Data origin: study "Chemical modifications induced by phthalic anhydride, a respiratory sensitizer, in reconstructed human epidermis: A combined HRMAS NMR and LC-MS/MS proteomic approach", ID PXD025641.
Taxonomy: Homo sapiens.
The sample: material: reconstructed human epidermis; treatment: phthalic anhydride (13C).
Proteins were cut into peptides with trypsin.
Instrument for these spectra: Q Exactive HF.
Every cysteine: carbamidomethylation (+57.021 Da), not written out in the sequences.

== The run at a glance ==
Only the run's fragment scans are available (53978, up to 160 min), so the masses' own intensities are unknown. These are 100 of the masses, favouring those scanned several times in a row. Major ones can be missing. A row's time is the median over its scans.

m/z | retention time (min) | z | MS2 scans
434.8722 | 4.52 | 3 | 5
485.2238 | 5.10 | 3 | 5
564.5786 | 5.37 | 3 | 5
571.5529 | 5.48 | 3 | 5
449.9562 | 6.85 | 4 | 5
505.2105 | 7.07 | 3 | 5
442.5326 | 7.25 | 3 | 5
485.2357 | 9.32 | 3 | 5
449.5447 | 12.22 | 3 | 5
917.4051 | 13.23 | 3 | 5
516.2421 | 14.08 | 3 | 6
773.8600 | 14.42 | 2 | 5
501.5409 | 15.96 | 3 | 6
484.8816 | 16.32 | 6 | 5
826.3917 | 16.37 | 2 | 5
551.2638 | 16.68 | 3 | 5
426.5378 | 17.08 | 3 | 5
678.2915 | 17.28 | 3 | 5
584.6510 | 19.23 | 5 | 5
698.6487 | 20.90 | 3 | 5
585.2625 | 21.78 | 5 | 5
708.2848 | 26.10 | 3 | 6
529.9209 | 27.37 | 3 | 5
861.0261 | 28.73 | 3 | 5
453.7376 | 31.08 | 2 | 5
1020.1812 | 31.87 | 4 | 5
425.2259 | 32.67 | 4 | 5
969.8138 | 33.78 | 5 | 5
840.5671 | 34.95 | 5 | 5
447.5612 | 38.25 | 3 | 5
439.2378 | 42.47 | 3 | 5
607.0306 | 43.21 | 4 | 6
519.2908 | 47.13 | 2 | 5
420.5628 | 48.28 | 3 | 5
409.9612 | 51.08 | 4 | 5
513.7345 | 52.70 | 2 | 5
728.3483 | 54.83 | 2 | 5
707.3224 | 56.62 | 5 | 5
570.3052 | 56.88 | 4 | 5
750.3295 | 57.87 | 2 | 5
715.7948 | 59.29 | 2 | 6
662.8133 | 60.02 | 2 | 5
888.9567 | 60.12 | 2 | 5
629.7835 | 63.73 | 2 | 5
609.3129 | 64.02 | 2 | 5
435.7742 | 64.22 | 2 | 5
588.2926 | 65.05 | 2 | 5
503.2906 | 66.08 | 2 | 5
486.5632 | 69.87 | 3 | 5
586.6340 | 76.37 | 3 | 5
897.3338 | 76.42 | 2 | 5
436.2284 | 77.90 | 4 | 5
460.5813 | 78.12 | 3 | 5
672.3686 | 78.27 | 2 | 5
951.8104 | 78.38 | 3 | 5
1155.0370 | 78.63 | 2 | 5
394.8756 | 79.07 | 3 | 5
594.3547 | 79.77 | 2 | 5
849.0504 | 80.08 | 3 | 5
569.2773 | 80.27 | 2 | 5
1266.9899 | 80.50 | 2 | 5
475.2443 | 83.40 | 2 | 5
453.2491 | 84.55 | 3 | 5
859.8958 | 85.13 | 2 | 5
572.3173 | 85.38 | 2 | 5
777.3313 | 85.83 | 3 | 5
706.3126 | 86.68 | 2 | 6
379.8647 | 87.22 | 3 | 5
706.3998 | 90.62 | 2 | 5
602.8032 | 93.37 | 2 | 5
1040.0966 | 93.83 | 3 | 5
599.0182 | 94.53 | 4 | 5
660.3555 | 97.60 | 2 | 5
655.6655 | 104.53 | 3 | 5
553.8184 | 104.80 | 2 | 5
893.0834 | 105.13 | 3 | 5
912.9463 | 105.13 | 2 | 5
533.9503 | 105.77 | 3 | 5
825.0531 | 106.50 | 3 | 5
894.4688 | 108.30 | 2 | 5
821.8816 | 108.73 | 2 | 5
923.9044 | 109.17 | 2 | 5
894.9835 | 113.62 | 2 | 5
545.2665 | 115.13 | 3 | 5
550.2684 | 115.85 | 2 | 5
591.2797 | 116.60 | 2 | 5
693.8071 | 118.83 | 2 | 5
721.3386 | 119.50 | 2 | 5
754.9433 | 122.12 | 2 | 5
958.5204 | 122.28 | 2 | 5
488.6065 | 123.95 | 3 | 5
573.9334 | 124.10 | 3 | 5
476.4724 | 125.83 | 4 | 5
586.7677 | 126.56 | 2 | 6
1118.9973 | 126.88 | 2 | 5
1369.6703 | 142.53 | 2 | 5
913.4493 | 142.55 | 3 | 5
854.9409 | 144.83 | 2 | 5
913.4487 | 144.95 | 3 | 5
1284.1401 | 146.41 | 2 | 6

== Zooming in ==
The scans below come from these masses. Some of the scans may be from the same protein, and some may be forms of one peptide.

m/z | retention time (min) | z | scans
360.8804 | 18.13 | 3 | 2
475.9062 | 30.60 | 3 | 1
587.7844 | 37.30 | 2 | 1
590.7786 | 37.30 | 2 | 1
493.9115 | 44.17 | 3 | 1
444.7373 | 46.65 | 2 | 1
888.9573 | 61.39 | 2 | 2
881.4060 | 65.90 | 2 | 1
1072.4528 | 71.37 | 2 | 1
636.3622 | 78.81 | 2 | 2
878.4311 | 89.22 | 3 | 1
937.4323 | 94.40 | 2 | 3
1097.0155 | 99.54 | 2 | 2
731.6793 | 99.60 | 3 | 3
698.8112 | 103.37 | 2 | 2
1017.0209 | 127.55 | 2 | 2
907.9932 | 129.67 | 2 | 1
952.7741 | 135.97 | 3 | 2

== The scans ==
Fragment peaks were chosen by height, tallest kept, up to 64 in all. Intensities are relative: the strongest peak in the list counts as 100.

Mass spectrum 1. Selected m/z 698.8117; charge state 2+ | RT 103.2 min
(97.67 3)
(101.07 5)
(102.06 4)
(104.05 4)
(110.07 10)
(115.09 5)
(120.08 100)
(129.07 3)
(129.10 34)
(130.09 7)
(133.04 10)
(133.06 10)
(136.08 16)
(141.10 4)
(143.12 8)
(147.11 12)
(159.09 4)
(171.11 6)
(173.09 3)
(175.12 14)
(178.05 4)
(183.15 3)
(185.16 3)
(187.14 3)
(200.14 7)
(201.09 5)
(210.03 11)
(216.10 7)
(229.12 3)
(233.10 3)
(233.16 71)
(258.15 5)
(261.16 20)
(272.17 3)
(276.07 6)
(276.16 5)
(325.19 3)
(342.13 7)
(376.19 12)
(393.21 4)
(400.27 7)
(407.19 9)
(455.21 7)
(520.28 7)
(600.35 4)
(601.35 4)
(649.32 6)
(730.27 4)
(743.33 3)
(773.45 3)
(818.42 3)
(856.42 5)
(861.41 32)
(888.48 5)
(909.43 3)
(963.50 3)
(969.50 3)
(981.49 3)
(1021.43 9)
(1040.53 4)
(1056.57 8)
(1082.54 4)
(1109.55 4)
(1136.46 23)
Proposed peptide: FLDCPDELMEK, 0.99
Source protein: Epidermal retinol dehydrogenase 2 (SDR16C5, Q8N3Y7)
Annotation:
imm. E 102.06
imm. M 104.05
imm. F 120.08
y1-H2O 129.10
y1-NH3 130.09
imm. C(cam) 133.04
y1 147.11
internal-LD 229.12
a2 233.16
y2-H2O 258.15
b2 261.16
internal-DC 276.07
y2 276.16
internal-PDE 342.13
b3 376.19
y3 407.19
internal-PDEL 455.21
y4 520.28
y5 649.32
y7 861.41
y8 1021.43
y9 1136.46

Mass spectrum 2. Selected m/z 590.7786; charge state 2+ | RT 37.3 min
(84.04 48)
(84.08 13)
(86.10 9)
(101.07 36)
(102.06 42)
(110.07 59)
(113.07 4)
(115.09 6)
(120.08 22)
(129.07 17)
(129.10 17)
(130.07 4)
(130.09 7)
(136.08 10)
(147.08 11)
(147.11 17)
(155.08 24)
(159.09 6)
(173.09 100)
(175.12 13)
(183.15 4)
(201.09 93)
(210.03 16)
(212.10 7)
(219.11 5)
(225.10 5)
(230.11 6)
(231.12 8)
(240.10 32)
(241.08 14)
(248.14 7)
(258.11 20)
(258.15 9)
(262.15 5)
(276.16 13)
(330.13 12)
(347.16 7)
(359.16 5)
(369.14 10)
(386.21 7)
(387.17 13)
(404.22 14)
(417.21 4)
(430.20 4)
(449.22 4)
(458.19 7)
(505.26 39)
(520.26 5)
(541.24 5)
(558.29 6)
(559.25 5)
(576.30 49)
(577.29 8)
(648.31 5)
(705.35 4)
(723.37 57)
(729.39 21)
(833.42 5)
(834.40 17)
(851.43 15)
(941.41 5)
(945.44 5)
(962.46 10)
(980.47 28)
Proposed peptide: AEEQFATQEK, 0.99
Source protein: Trichohyalin (TCHH, Q07283)
Annotation:
imm. E-H2O 84.04
imm. K-NH3 84.08
imm. Q 101.07
imm. E 102.06
imm. F 120.08
y1-H2O 129.10
y1-NH3 130.09
y1 147.11
a2 173.09
b2 201.09
internal-TQ-H2O 212.10
internal-FA 219.11
internal-TQ 230.11
internal-EQ-H2O 240.10
internal-EQ 258.11
y2-H2O 258.15
y2 276.16
b3 330.13
internal-TQE 359.16
y3-H2O 386.21
y3 404.22
y7-H2O++ 417.21
b4 458.19
y4 505.26
y5-H2O 558.29
y5 576.30
y6 723.37
y7-H2O 833.42
y7-NH3 834.40
y7 851.43
y8-H2O 962.46
y8 980.47

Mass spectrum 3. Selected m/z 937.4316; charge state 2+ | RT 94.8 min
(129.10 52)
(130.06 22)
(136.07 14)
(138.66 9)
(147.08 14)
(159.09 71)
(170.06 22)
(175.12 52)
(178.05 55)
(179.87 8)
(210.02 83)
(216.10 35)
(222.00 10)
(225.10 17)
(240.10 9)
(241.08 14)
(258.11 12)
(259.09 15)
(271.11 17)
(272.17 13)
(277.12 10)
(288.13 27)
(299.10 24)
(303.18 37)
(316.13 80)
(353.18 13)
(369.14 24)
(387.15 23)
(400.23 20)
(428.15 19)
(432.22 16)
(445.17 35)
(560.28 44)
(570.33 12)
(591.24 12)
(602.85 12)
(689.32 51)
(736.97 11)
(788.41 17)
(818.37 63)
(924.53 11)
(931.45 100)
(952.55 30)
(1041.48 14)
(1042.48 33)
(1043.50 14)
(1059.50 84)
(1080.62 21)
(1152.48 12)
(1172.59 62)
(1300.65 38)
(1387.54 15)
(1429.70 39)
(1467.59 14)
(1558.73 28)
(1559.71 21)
Proposed peptide: WEEEQLQLEEQEQR, 0.99
Source protein: Trichohyalin (TCHH, Q07283)
Annotation:
imm. W 159.09
y1 175.12
internal-EQ-H2O 240.10
internal-EE-H2O 241.08
internal-EQ 258.11
internal-EE 259.09
a2 288.13
y2 303.18
b2 316.13
internal-EEQ-H2O 369.14
internal-EEQ 387.15
y3 432.22
b3 445.17
y4 560.28
y5 689.32
y6 818.37
y7 931.45
y8-NH3 1042.48
y8 1059.50
y9 1172.59
y10 1300.65
y11 1429.70
y12 1558.73

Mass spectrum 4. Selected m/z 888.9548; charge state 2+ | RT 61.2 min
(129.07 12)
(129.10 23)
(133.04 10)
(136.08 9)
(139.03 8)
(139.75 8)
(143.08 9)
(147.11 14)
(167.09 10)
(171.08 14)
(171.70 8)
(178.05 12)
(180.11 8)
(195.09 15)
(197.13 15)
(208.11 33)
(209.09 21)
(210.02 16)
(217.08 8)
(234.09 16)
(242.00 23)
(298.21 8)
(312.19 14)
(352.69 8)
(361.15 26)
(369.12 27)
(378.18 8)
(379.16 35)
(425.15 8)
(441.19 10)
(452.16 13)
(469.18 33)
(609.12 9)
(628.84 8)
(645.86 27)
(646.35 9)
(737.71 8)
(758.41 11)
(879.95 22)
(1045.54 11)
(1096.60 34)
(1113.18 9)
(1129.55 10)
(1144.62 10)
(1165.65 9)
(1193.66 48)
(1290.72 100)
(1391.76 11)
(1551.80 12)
Proposed peptide: QPCTPPPQLQQQQVK, 0.99
Source protein: Cornifin-B (SPRR1B, P22528)
Annotation:
y1-H2O 129.10
imm. C(cam) 133.04
y1 147.11
b2-H2O 208.11
b2-NH3 209.09
b3-NH3 369.12
b4-H2O 469.18
y11++ 645.86
y6 758.41
prec-H2O++ 879.95
y9 1096.60
b10-H2O 1129.55
y10 1193.66
y11 1290.72
y12 1391.76
y13 1551.80

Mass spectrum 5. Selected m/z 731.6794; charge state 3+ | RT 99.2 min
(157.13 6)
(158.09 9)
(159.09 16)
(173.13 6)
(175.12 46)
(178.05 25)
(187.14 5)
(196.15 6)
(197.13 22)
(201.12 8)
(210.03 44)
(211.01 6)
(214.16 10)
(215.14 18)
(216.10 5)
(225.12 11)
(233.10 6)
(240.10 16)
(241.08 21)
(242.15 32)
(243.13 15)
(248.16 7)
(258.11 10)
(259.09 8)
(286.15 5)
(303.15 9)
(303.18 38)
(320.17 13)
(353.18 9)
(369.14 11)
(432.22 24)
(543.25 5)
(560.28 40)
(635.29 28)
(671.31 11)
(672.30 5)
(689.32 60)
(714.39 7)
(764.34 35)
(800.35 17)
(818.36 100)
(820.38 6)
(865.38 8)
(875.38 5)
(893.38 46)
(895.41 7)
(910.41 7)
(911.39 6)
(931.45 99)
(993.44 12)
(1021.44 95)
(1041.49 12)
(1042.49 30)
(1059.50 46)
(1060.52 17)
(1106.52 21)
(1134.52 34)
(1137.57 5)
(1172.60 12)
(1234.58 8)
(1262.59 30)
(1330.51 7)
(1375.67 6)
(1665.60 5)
Compared with scan 3, this peptide measures about 319.17 Da heavier. Shared peaks include that scan's y2, y3, y4, y5, y6, y7, y8 and y9. Moved by the same mass: scan 3's b2 to 635.29 (b4 here), b3 to 764.34 (b5 here).
Proposed peptide: YRWEEEQLQLEEQEQR, 0.99
Source protein: Trichohyalin (TCHH, Q07283)
Annotation:
y1-NH3 158.09
imm. W 159.09
y1 175.12
internal-QL-CO 214.16
internal-LE-CO 215.14
internal-LE-H2O 225.12
internal-EQ-H2O 240.10
internal-EE-H2O 241.08
internal-QL 242.15
internal-LE 243.13
internal-EQ 258.11
internal-EE 259.09
y2-NH3 286.15
b2-NH3 303.15
y2 303.18
b2 320.17
y3 432.22
y4-NH3 543.25
y4 560.28
b4 635.29
y5-H2O 671.31
y5-NH3 672.30
y5 689.32
b5 764.34
y6-H2O 800.35
y6 818.36
a6 865.38
b6 893.38
y7 931.45
a7 993.44
b7 1021.44
y8-H2O 1041.49
y8 1059.50
a8 1106.52
b8 1134.52
y9 1172.60
a9 1234.58
b9 1262.59
b10 1375.67

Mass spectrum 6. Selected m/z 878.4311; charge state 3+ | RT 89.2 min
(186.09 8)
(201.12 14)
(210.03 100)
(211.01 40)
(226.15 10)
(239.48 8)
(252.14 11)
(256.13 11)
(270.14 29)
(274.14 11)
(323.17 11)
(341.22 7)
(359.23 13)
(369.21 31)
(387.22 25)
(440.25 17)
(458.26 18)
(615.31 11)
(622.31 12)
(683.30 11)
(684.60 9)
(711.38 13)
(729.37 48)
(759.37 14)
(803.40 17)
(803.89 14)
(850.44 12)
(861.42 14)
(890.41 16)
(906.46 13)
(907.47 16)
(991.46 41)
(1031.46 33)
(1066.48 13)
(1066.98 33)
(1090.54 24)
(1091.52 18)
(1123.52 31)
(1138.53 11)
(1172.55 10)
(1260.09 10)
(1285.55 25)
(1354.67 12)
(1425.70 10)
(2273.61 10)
Proposed peptide: no reliable match

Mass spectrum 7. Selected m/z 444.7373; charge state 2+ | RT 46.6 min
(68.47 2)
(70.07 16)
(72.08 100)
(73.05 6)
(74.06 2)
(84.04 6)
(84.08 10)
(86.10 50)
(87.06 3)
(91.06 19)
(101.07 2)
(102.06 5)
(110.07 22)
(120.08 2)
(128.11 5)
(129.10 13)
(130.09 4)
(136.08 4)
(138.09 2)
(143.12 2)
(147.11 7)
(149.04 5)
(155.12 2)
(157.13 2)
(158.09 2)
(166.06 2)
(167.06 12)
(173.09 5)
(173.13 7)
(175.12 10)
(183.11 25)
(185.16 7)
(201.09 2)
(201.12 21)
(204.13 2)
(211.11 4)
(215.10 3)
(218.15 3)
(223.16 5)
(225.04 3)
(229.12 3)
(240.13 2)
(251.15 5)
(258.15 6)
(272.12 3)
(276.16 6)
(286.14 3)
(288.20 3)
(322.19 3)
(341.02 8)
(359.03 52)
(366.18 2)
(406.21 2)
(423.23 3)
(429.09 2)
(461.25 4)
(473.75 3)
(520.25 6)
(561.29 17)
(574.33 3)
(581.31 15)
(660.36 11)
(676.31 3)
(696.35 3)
Proposed peptide: EVVDGLEK, 0.95
Source protein: Catechol O-methyltransferase (COMT, P21964)
Annotation:
imm. V 72.08
imm. E-H2O 84.04
imm. K-NH3 84.08
imm. L/I 86.10
a1 102.06
y1-H2O 129.10
y1-NH3 130.09
y1 147.11
a2 201.12
b2-H2O 211.11
internal-VD 215.10
b2 229.12
y2-H2O 258.15
internal-VDG 272.12
y2 276.16
internal-DGL 286.14
y5 561.29
y6 660.36

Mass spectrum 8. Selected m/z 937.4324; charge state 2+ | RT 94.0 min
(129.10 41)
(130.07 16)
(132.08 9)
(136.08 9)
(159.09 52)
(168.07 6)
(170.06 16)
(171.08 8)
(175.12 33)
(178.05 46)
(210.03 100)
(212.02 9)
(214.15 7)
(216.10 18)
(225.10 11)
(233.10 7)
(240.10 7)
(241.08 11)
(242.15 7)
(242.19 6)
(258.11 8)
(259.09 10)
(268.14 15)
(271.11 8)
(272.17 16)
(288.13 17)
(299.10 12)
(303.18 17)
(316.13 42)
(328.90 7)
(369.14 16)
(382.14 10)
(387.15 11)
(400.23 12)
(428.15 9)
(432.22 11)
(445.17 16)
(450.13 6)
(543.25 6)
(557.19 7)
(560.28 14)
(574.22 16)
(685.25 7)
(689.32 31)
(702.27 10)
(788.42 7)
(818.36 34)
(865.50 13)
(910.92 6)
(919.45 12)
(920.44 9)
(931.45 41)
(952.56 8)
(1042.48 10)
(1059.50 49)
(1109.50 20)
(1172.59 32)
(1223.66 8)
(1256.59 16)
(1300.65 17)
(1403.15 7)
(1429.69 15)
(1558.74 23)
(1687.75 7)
Same precursor as scan 3. The peaks in common include that scan's y5, y6, y7, y8, y9, y10, y11 and y12.
Proposed peptide: WEEEQLQLEEQEQR, 0.99
Source protein: Trichohyalin (TCHH, Q07283)
Annotation:
imm. W 159.09
y1 175.12
internal-QL-CO 214.15
internal-EQ-H2O 240.10
internal-EE-H2O 241.08
internal-QL 242.15
internal-EQ 258.11
internal-EE 259.09
a2 288.13
y2 303.18
b2 316.13
internal-EEQ-H2O 369.14
internal-EEQ 387.15
y3 432.22
b3 445.17
y4-NH3 543.25
y4 560.28
b4 574.22
b5-NH3 685.25
y5 689.32
b5 702.27
y6 818.36
y7 931.45
y8-NH3 1042.48
y8 1059.50
y9 1172.59
y10 1300.65
y11 1429.69
y12 1558.74
y13 1687.75

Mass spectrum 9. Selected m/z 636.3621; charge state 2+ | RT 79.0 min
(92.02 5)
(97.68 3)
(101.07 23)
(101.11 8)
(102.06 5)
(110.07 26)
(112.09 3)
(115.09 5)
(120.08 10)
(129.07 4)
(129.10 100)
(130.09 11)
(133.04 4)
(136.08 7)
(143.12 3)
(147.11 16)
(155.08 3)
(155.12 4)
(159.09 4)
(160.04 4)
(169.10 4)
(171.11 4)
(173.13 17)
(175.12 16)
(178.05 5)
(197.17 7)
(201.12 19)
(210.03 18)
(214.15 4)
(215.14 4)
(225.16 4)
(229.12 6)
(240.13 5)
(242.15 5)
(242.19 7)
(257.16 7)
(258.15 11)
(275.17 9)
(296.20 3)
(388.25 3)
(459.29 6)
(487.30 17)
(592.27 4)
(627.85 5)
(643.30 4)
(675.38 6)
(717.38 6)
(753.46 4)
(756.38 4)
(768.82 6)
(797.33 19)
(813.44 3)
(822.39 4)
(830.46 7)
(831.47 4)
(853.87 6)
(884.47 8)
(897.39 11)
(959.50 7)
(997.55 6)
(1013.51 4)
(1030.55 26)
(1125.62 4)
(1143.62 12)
Proposed peptide: RRLEEEALQK, 0.90
Source protein: Rho GTPase-activating protein 29 (ARHGAP29, Q52LW3)
Annotation:
imm. Q 101.07
imm. K 101.11
imm. E 102.06
imm. R-NH3 112.09
y1-H2O 129.10
y1-NH3 130.09
y1 147.11
y2-H2O 257.16
y2-NH3 258.15
y2 275.17
y3 388.25
y4 459.29
prec-NH3++ 627.85
y6 717.38
b6 813.44
b7 884.47
y8 959.50
b8 997.55
b9 1125.62

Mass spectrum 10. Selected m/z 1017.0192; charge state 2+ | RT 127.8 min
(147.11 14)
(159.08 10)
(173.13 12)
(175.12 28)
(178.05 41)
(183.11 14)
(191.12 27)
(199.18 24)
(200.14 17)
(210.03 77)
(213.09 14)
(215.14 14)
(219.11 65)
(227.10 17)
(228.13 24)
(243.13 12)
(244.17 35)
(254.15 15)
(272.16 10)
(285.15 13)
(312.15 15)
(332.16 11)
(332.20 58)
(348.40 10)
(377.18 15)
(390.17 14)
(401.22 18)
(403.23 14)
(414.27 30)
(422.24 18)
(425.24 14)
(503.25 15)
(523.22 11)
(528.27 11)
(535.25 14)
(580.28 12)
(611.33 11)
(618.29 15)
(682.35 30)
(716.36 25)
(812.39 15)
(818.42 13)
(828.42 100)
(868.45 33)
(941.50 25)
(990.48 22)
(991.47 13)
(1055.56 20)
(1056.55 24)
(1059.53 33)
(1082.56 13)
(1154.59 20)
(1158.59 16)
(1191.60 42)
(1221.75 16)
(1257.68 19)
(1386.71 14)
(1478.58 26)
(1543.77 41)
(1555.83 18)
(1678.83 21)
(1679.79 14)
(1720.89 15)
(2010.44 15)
Proposed peptide: AFLASPEYVNLPIN(+0.98)GNGKQ, 0.75; alternatively AFLASPEYVNLPINGNGKQ(+0.98), 0.15; alternatively AFLASPEYVNLPINGN(+0.98)GKQ, 0.10
The doubt is over which residue is modified.
Source protein: Glutathione S-transferase P (GSTP1, P09211)
Annotation (top candidate):
a2 191.12
b2 219.11
internal-LAS-H2O 254.15
internal-LAS 272.16
b3 332.20
internal-YVN 377.18
internal-PEY 390.17
b4 403.23
y5 503.25
y10++ 528.27
y6 618.29
b7 716.36
y8 828.42
y9 941.50
y10 1055.56
y14 1543.77

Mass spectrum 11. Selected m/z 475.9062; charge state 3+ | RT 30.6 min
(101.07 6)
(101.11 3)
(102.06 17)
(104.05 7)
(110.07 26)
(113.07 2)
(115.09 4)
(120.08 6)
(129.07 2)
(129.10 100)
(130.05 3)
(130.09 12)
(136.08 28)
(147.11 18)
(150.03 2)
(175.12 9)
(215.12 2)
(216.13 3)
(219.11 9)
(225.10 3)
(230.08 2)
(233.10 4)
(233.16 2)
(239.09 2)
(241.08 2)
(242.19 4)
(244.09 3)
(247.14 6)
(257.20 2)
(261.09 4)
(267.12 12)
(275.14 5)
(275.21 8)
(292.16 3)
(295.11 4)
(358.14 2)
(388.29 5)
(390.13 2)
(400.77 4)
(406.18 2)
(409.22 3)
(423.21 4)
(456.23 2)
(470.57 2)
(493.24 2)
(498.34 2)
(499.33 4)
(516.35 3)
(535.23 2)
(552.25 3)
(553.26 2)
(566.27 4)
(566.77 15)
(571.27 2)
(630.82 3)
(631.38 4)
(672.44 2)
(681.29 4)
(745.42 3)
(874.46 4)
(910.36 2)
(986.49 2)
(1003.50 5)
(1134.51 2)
Proposed peptide: KYMEENDQLKK, 0.99
Source protein: B-cell receptor-associated protein 31 (BCAP31, P51572)
Annotation:
imm. Q 101.07
a1 101.11
imm. E 102.06
imm. M 104.05
y1-H2O 129.10
y1-NH3 130.09
imm. Y 136.08
y1 147.11
y2-H2O 257.20
b2-NH3 275.14
y2 275.21
b2 292.16
internal-NDQ 358.14
y3 388.29
internal-MEE 390.13
b3-NH3 406.18
b3 423.21
y4-NH3 499.33
y4 516.35
b4-NH3 535.23
b4 552.25
y5 631.38
b5 681.29
y6 745.42
y7 874.46
b7 910.36
y8-NH3 986.49
y8 1003.50

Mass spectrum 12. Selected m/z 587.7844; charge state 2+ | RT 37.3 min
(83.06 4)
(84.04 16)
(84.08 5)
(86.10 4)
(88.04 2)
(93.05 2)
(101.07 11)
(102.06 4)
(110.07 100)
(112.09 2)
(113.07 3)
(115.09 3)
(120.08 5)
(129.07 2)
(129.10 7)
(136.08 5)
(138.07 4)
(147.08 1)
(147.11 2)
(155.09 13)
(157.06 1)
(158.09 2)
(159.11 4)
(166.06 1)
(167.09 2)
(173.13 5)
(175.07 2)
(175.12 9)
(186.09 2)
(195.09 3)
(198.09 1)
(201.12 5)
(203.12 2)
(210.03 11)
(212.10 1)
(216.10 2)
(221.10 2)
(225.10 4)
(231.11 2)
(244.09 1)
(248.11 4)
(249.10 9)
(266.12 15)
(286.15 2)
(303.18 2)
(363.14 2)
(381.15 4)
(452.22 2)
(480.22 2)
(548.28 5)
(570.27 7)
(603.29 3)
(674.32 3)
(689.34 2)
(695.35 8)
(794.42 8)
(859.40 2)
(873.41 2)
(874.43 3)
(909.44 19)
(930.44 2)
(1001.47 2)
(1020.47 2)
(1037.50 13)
Proposed peptide: HQDVFSSAQR, 0.99
Source protein: Laminin subunit gamma-2 (LAMC2, Q13753)
Annotation:
imm. Q-NH3 84.04
imm. D 88.04
imm. Q 101.07
imm. H 110.07
imm. R-NH3 112.09
imm. F 120.08
internal-SS-CO 147.08
internal-SS-H2O 157.06
y1-NH3 158.09
internal-SS 175.07
y1 175.12
internal-QD-CO 216.10
internal-QD 244.09
b2-H2O 248.11
b2-NH3 249.10
b2 266.12
y2-NH3 286.15
y2 303.18
b3-H2O 363.14
a4 452.22
b4 480.22
y5 548.28
y6 695.35
y7 794.42
y8 909.44
y9-NH3 1020.47
y9 1037.50

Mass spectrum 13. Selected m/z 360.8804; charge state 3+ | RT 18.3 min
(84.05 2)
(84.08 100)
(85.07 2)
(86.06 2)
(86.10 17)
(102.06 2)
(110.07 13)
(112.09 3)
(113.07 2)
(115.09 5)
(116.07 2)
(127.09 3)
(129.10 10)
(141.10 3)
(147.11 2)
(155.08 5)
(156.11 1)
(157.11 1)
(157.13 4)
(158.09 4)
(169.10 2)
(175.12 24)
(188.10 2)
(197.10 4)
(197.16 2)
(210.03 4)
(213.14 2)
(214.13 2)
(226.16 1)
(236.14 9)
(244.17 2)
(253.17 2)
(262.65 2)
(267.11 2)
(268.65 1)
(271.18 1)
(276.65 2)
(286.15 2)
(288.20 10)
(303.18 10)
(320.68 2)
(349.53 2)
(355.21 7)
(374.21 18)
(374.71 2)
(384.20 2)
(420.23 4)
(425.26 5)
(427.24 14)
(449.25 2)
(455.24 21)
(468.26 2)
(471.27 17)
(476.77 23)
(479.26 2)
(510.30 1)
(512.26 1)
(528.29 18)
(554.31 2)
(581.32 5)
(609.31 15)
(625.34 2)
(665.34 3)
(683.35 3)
Proposed peptide: KLREEHIR, 0.99
Source protein: Trichohyalin (TCHH, Q07283)
Annotation:
imm. E-H2O 84.05
imm. K-NH3 84.08
imm. L/I 86.10
imm. E 102.06
imm. H 110.07
imm. R-NH3 112.09
y1-H2O 157.11
y1-NH3 158.09
y1 175.12
y3++ 213.14
y4-H2O++ 268.65
y2-NH3 271.18
y2 288.20
prec-NH3+++ 355.21
y6++ 420.23
y3 425.26
y7-NH3++ 468.26
y7++ 476.77
b4-NH3 510.30
y4 554.31
y5-H2O 665.34
y5 683.35

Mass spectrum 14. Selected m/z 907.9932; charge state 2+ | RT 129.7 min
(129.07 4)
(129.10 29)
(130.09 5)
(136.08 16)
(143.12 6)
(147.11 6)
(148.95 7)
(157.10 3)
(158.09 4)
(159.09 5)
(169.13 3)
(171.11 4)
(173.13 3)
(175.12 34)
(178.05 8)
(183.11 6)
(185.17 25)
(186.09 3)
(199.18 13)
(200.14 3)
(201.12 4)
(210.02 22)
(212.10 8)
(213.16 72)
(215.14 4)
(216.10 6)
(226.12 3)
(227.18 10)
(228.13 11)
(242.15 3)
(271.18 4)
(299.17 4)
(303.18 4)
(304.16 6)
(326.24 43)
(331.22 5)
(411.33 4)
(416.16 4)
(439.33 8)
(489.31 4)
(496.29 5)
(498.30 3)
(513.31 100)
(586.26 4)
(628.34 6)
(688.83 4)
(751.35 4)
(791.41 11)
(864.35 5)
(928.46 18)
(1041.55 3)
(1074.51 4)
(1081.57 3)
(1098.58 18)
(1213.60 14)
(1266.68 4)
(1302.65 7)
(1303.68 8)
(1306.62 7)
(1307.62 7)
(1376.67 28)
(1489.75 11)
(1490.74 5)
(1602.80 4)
Proposed peptide: VLLIYDGIHYDPLQR, 0.99
Source protein: Ubiquitin thioesterase OTU1 (YOD1, Q5VVQ6)
Annotation:
imm. Y 136.08
internal-GI-CO 143.12
y1-NH3 158.09
internal-GI 171.11
y1 175.12
a2 185.17
internal-LL-CO 199.18
b2 213.16
internal-LL 227.18
internal-LQ 242.15
y2 303.18
b3 326.24
a4 411.33
internal-HYD 416.16
b4 439.33
y4-NH3 496.29
y4 513.31
y5 628.34
y11++ 688.83
y6 791.41
y7 928.46
y8 1041.55
y9 1098.58
y10 1213.60
y11 1376.67
y12 1489.75

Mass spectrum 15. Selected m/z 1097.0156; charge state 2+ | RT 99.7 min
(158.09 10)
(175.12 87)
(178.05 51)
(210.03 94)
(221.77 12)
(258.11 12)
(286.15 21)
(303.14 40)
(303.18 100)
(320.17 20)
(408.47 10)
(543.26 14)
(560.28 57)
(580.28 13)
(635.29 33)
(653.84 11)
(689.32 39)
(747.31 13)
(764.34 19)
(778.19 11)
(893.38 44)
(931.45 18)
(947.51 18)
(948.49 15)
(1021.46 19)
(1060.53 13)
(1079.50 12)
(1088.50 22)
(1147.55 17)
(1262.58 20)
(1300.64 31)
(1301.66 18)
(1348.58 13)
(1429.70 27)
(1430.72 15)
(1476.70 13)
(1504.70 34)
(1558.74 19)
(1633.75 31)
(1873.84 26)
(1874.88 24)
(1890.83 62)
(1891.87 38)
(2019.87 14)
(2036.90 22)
Same neutral mass as scan 5, at another charge and at about the same time. Shared peaks include that scan's b5, b6, b9, y1, y2, y4, y5 and y7.
Proposed peptide: YRWEEEQLQLEEQEQR, 0.99
Source protein: Trichohyalin (TCHH, Q07283)
Annotation:
y1-NH3 158.09
y1 175.12
internal-EQ 258.11
y2-NH3 286.15
b2-NH3 303.14
y2 303.18
b2 320.17
y4-NH3 543.26
y4 560.28
b4 635.29
y5 689.32
b5-NH3 747.31
b5 764.34
b6 893.38
y7 931.45
prec-NH3++ 1088.50
b9 1262.58
y10 1300.64
y11 1429.70
a11 1476.70
b11 1504.70
y12 1558.74
b12 1633.75
y14 1873.84
b14 1890.83

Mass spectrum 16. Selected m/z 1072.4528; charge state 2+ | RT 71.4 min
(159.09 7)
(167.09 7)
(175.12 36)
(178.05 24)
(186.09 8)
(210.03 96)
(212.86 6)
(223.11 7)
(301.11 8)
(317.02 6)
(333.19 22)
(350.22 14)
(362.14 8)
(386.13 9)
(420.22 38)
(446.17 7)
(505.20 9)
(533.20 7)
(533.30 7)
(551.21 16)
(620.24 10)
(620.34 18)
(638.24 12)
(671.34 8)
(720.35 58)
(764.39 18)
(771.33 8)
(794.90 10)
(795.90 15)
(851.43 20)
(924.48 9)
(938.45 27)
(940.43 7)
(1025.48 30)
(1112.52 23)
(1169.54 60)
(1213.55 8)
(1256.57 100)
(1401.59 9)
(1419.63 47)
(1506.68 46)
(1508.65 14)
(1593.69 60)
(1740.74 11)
Proposed peptide: GDSSGFSSYSGSSSSGSSISSAR, 0.99
Source protein: Corneodesmosin (CDSN, Q15517)
Annotation:
y1 175.12
y3 333.19
b5-H2O 386.13
y4 420.22
b6-H2O 533.20
y5 533.30
b6 551.21
y6 620.34
b7 638.24
y8 764.39
y9 851.43
y10 938.45
y11 1025.48
y12 1112.52
y13 1169.54
y14 1256.57
y15 1419.63
y16 1506.68
y17 1593.69

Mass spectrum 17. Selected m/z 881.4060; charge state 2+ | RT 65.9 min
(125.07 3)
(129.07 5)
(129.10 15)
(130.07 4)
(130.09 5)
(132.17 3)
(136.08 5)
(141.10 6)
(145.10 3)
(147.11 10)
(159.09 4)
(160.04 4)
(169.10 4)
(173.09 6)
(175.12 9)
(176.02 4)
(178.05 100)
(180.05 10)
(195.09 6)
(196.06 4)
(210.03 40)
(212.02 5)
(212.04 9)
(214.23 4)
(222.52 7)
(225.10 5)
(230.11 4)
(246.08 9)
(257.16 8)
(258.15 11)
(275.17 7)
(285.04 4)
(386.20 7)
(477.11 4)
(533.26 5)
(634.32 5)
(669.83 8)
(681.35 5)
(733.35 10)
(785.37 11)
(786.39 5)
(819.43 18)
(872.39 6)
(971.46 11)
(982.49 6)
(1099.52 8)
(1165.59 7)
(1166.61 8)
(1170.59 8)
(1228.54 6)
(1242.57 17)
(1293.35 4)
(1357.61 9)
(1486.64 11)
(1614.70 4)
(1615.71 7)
Proposed peptide: REEQELWQEEEQK picked at isotope +1, 0.99
Source protein: Trichohyalin (TCHH, Q07283)
Annotation:
y1-H2O 129.10
y1-NH3 130.09
y1 147.11
imm. W 159.09
y2-H2O 257.16
y2-NH3 258.15
y2 275.17
y3-H2O 386.20
y4 533.26
b6 785.37
prec-NH3++ 872.39
b7 971.46
b8 1099.52
b9 1228.54
b10 1357.61
b11 1486.64
b12 1614.70
b12 isotope 1615.71

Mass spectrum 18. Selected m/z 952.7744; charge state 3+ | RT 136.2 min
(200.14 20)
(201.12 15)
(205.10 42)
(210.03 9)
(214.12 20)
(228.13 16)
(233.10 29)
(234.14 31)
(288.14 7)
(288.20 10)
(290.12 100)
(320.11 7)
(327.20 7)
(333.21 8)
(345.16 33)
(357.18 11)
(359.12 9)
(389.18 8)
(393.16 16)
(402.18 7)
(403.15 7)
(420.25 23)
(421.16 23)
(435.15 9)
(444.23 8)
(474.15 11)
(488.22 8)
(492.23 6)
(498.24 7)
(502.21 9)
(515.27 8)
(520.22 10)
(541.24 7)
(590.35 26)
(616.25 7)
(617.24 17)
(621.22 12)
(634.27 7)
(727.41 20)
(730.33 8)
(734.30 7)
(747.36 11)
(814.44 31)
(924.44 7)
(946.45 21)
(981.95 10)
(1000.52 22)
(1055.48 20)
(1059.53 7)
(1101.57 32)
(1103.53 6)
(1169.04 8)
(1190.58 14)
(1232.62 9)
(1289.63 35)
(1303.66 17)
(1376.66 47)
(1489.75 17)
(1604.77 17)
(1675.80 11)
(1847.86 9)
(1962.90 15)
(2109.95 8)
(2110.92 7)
Proposed peptide: TMGMVNIFN(+0.98)GDADLSGMTWSHGLSVSK, 0.99
Source protein: Serpin B4 (SERPINB4, P48594)
Annotation:
internal-NI-CO 200.14
internal-LS 201.12
a2 205.10
internal-VN 214.12
internal-NI 228.13
b2 233.10
y2 234.14
internal-TW 288.14
b3 290.12
internal-MGM 320.11
internal-VNI 327.20
y3 333.21
internal-MVN 345.16
internal-N(+0.98)GDA 359.12
internal-LSGM 389.18
a4 393.16
internal-GMVN 402.18
b4-H2O 403.15
y4 420.25
b4 421.16
internal-FN(+0.98)GD 435.15
a5 492.23
b5-H2O 502.21
b5 520.22
y6 590.35
b6-H2O 616.25
b6-NH3 617.24
b6 634.27
y7 727.41
b7-NH3 730.33
b7 747.36
y8 814.44
y18++ 924.44
y19++ 981.95
y9 1000.52
y20++ 1055.48
y10 1101.57
y22++ 1169.04
y11 1232.62
y12 1289.63
y13 1376.66
y14 1489.75
y15 1604.77
y16 1675.80
y18 1847.86
y19 1962.90
y20 2109.95

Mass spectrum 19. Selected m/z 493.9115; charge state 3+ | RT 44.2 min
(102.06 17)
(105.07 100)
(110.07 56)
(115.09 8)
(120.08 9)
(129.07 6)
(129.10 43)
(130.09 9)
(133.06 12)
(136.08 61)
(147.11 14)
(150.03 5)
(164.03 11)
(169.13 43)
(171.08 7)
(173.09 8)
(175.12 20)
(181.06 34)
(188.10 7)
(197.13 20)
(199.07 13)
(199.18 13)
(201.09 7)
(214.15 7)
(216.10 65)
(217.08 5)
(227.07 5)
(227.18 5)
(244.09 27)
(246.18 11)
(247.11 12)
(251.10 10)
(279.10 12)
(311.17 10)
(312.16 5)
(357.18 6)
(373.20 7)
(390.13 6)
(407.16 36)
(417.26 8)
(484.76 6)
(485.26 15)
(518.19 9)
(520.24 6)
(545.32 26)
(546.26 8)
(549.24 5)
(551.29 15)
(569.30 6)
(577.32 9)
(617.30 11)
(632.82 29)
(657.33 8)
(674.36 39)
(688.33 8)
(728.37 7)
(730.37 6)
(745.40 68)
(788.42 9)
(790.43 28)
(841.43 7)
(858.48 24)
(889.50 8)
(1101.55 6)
Proposed peptide: none found

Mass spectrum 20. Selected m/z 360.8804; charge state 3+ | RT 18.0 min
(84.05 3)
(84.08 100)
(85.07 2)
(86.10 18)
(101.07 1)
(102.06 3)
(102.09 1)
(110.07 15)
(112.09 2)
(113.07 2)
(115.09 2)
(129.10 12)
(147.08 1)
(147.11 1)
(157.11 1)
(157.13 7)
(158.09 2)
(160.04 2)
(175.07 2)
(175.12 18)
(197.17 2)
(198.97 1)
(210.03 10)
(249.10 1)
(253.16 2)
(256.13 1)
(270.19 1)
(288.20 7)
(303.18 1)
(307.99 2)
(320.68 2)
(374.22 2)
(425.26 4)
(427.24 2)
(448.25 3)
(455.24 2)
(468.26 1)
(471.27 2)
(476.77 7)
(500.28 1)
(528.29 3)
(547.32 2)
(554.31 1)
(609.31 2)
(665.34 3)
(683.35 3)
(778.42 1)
The same precursor as scan 13 and at about the same time. Shared peaks include scan 13's y1, y2, y3, y4, y5 and y7++.
Proposed peptide: KLREEHIR, 0.99
Source protein: Trichohyalin (TCHH, Q07283)
Annotation:
imm. E-H2O 84.05
imm. K-NH3 84.08
imm. L/I 86.10
imm. E 102.06
imm. H 110.07
imm. R-NH3 112.09
y1-H2O 157.11
y1-NH3 158.09
y1 175.12
y2-H2O 270.19
y2 288.20
y3 425.26
y7-NH3++ 468.26
y7++ 476.77
y4 554.31
y5-H2O 665.34
y5 683.35

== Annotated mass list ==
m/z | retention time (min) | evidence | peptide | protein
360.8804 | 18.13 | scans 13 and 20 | KLREEHIR | TCHH
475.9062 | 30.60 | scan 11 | KYMEENDQLKK | BCAP31
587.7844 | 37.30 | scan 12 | HQDVFSSAQR | LAMC2
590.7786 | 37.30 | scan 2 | AEEQFATQEK | TCHH
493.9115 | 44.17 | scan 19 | not assigned | -
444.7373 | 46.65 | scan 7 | EVVDGLEK | COMT
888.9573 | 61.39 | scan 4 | QPCTPPPQLQQQQVK | SPRR1B
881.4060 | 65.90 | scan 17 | REEQELWQEEEQK picked at isotope +1 | TCHH
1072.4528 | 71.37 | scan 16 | GDSSGFSSYSGSSSSGSSISSAR | CDSN
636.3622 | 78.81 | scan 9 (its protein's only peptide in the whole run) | RRLEEEALQK | ARHGAP29 (rests on one peptide)
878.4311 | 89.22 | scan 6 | not assigned | -
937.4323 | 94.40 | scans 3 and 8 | WEEEQLQLEEQEQR | TCHH
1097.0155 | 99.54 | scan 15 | YRWEEEQLQLEEQEQR | TCHH
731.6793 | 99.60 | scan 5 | YRWEEEQLQLEEQEQR | TCHH
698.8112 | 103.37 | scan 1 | FLDCPDELMEK | SDR16C5
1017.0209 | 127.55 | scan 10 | AFLASPEYVNLPIN(+0.98)GNGKQ (site uncertain) | GSTP1
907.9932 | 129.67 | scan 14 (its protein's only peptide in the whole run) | VLLIYDGIHYDPLQR | YOD1 (rests on one peptide)
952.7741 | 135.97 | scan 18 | TMGMVNIFN(+0.98)GDADLSGMTWSHGLSVSK | SERPINB4

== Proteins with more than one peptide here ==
- Scans 2, 3, 5, 8, 13, 15, 17 and 20: 5 peptides of Trichohyalin (TCHH, Q07283). These scans cover residues 1821-1836, 1847-1856, 1859-1871 and 1879-1886 of its 1943 residues.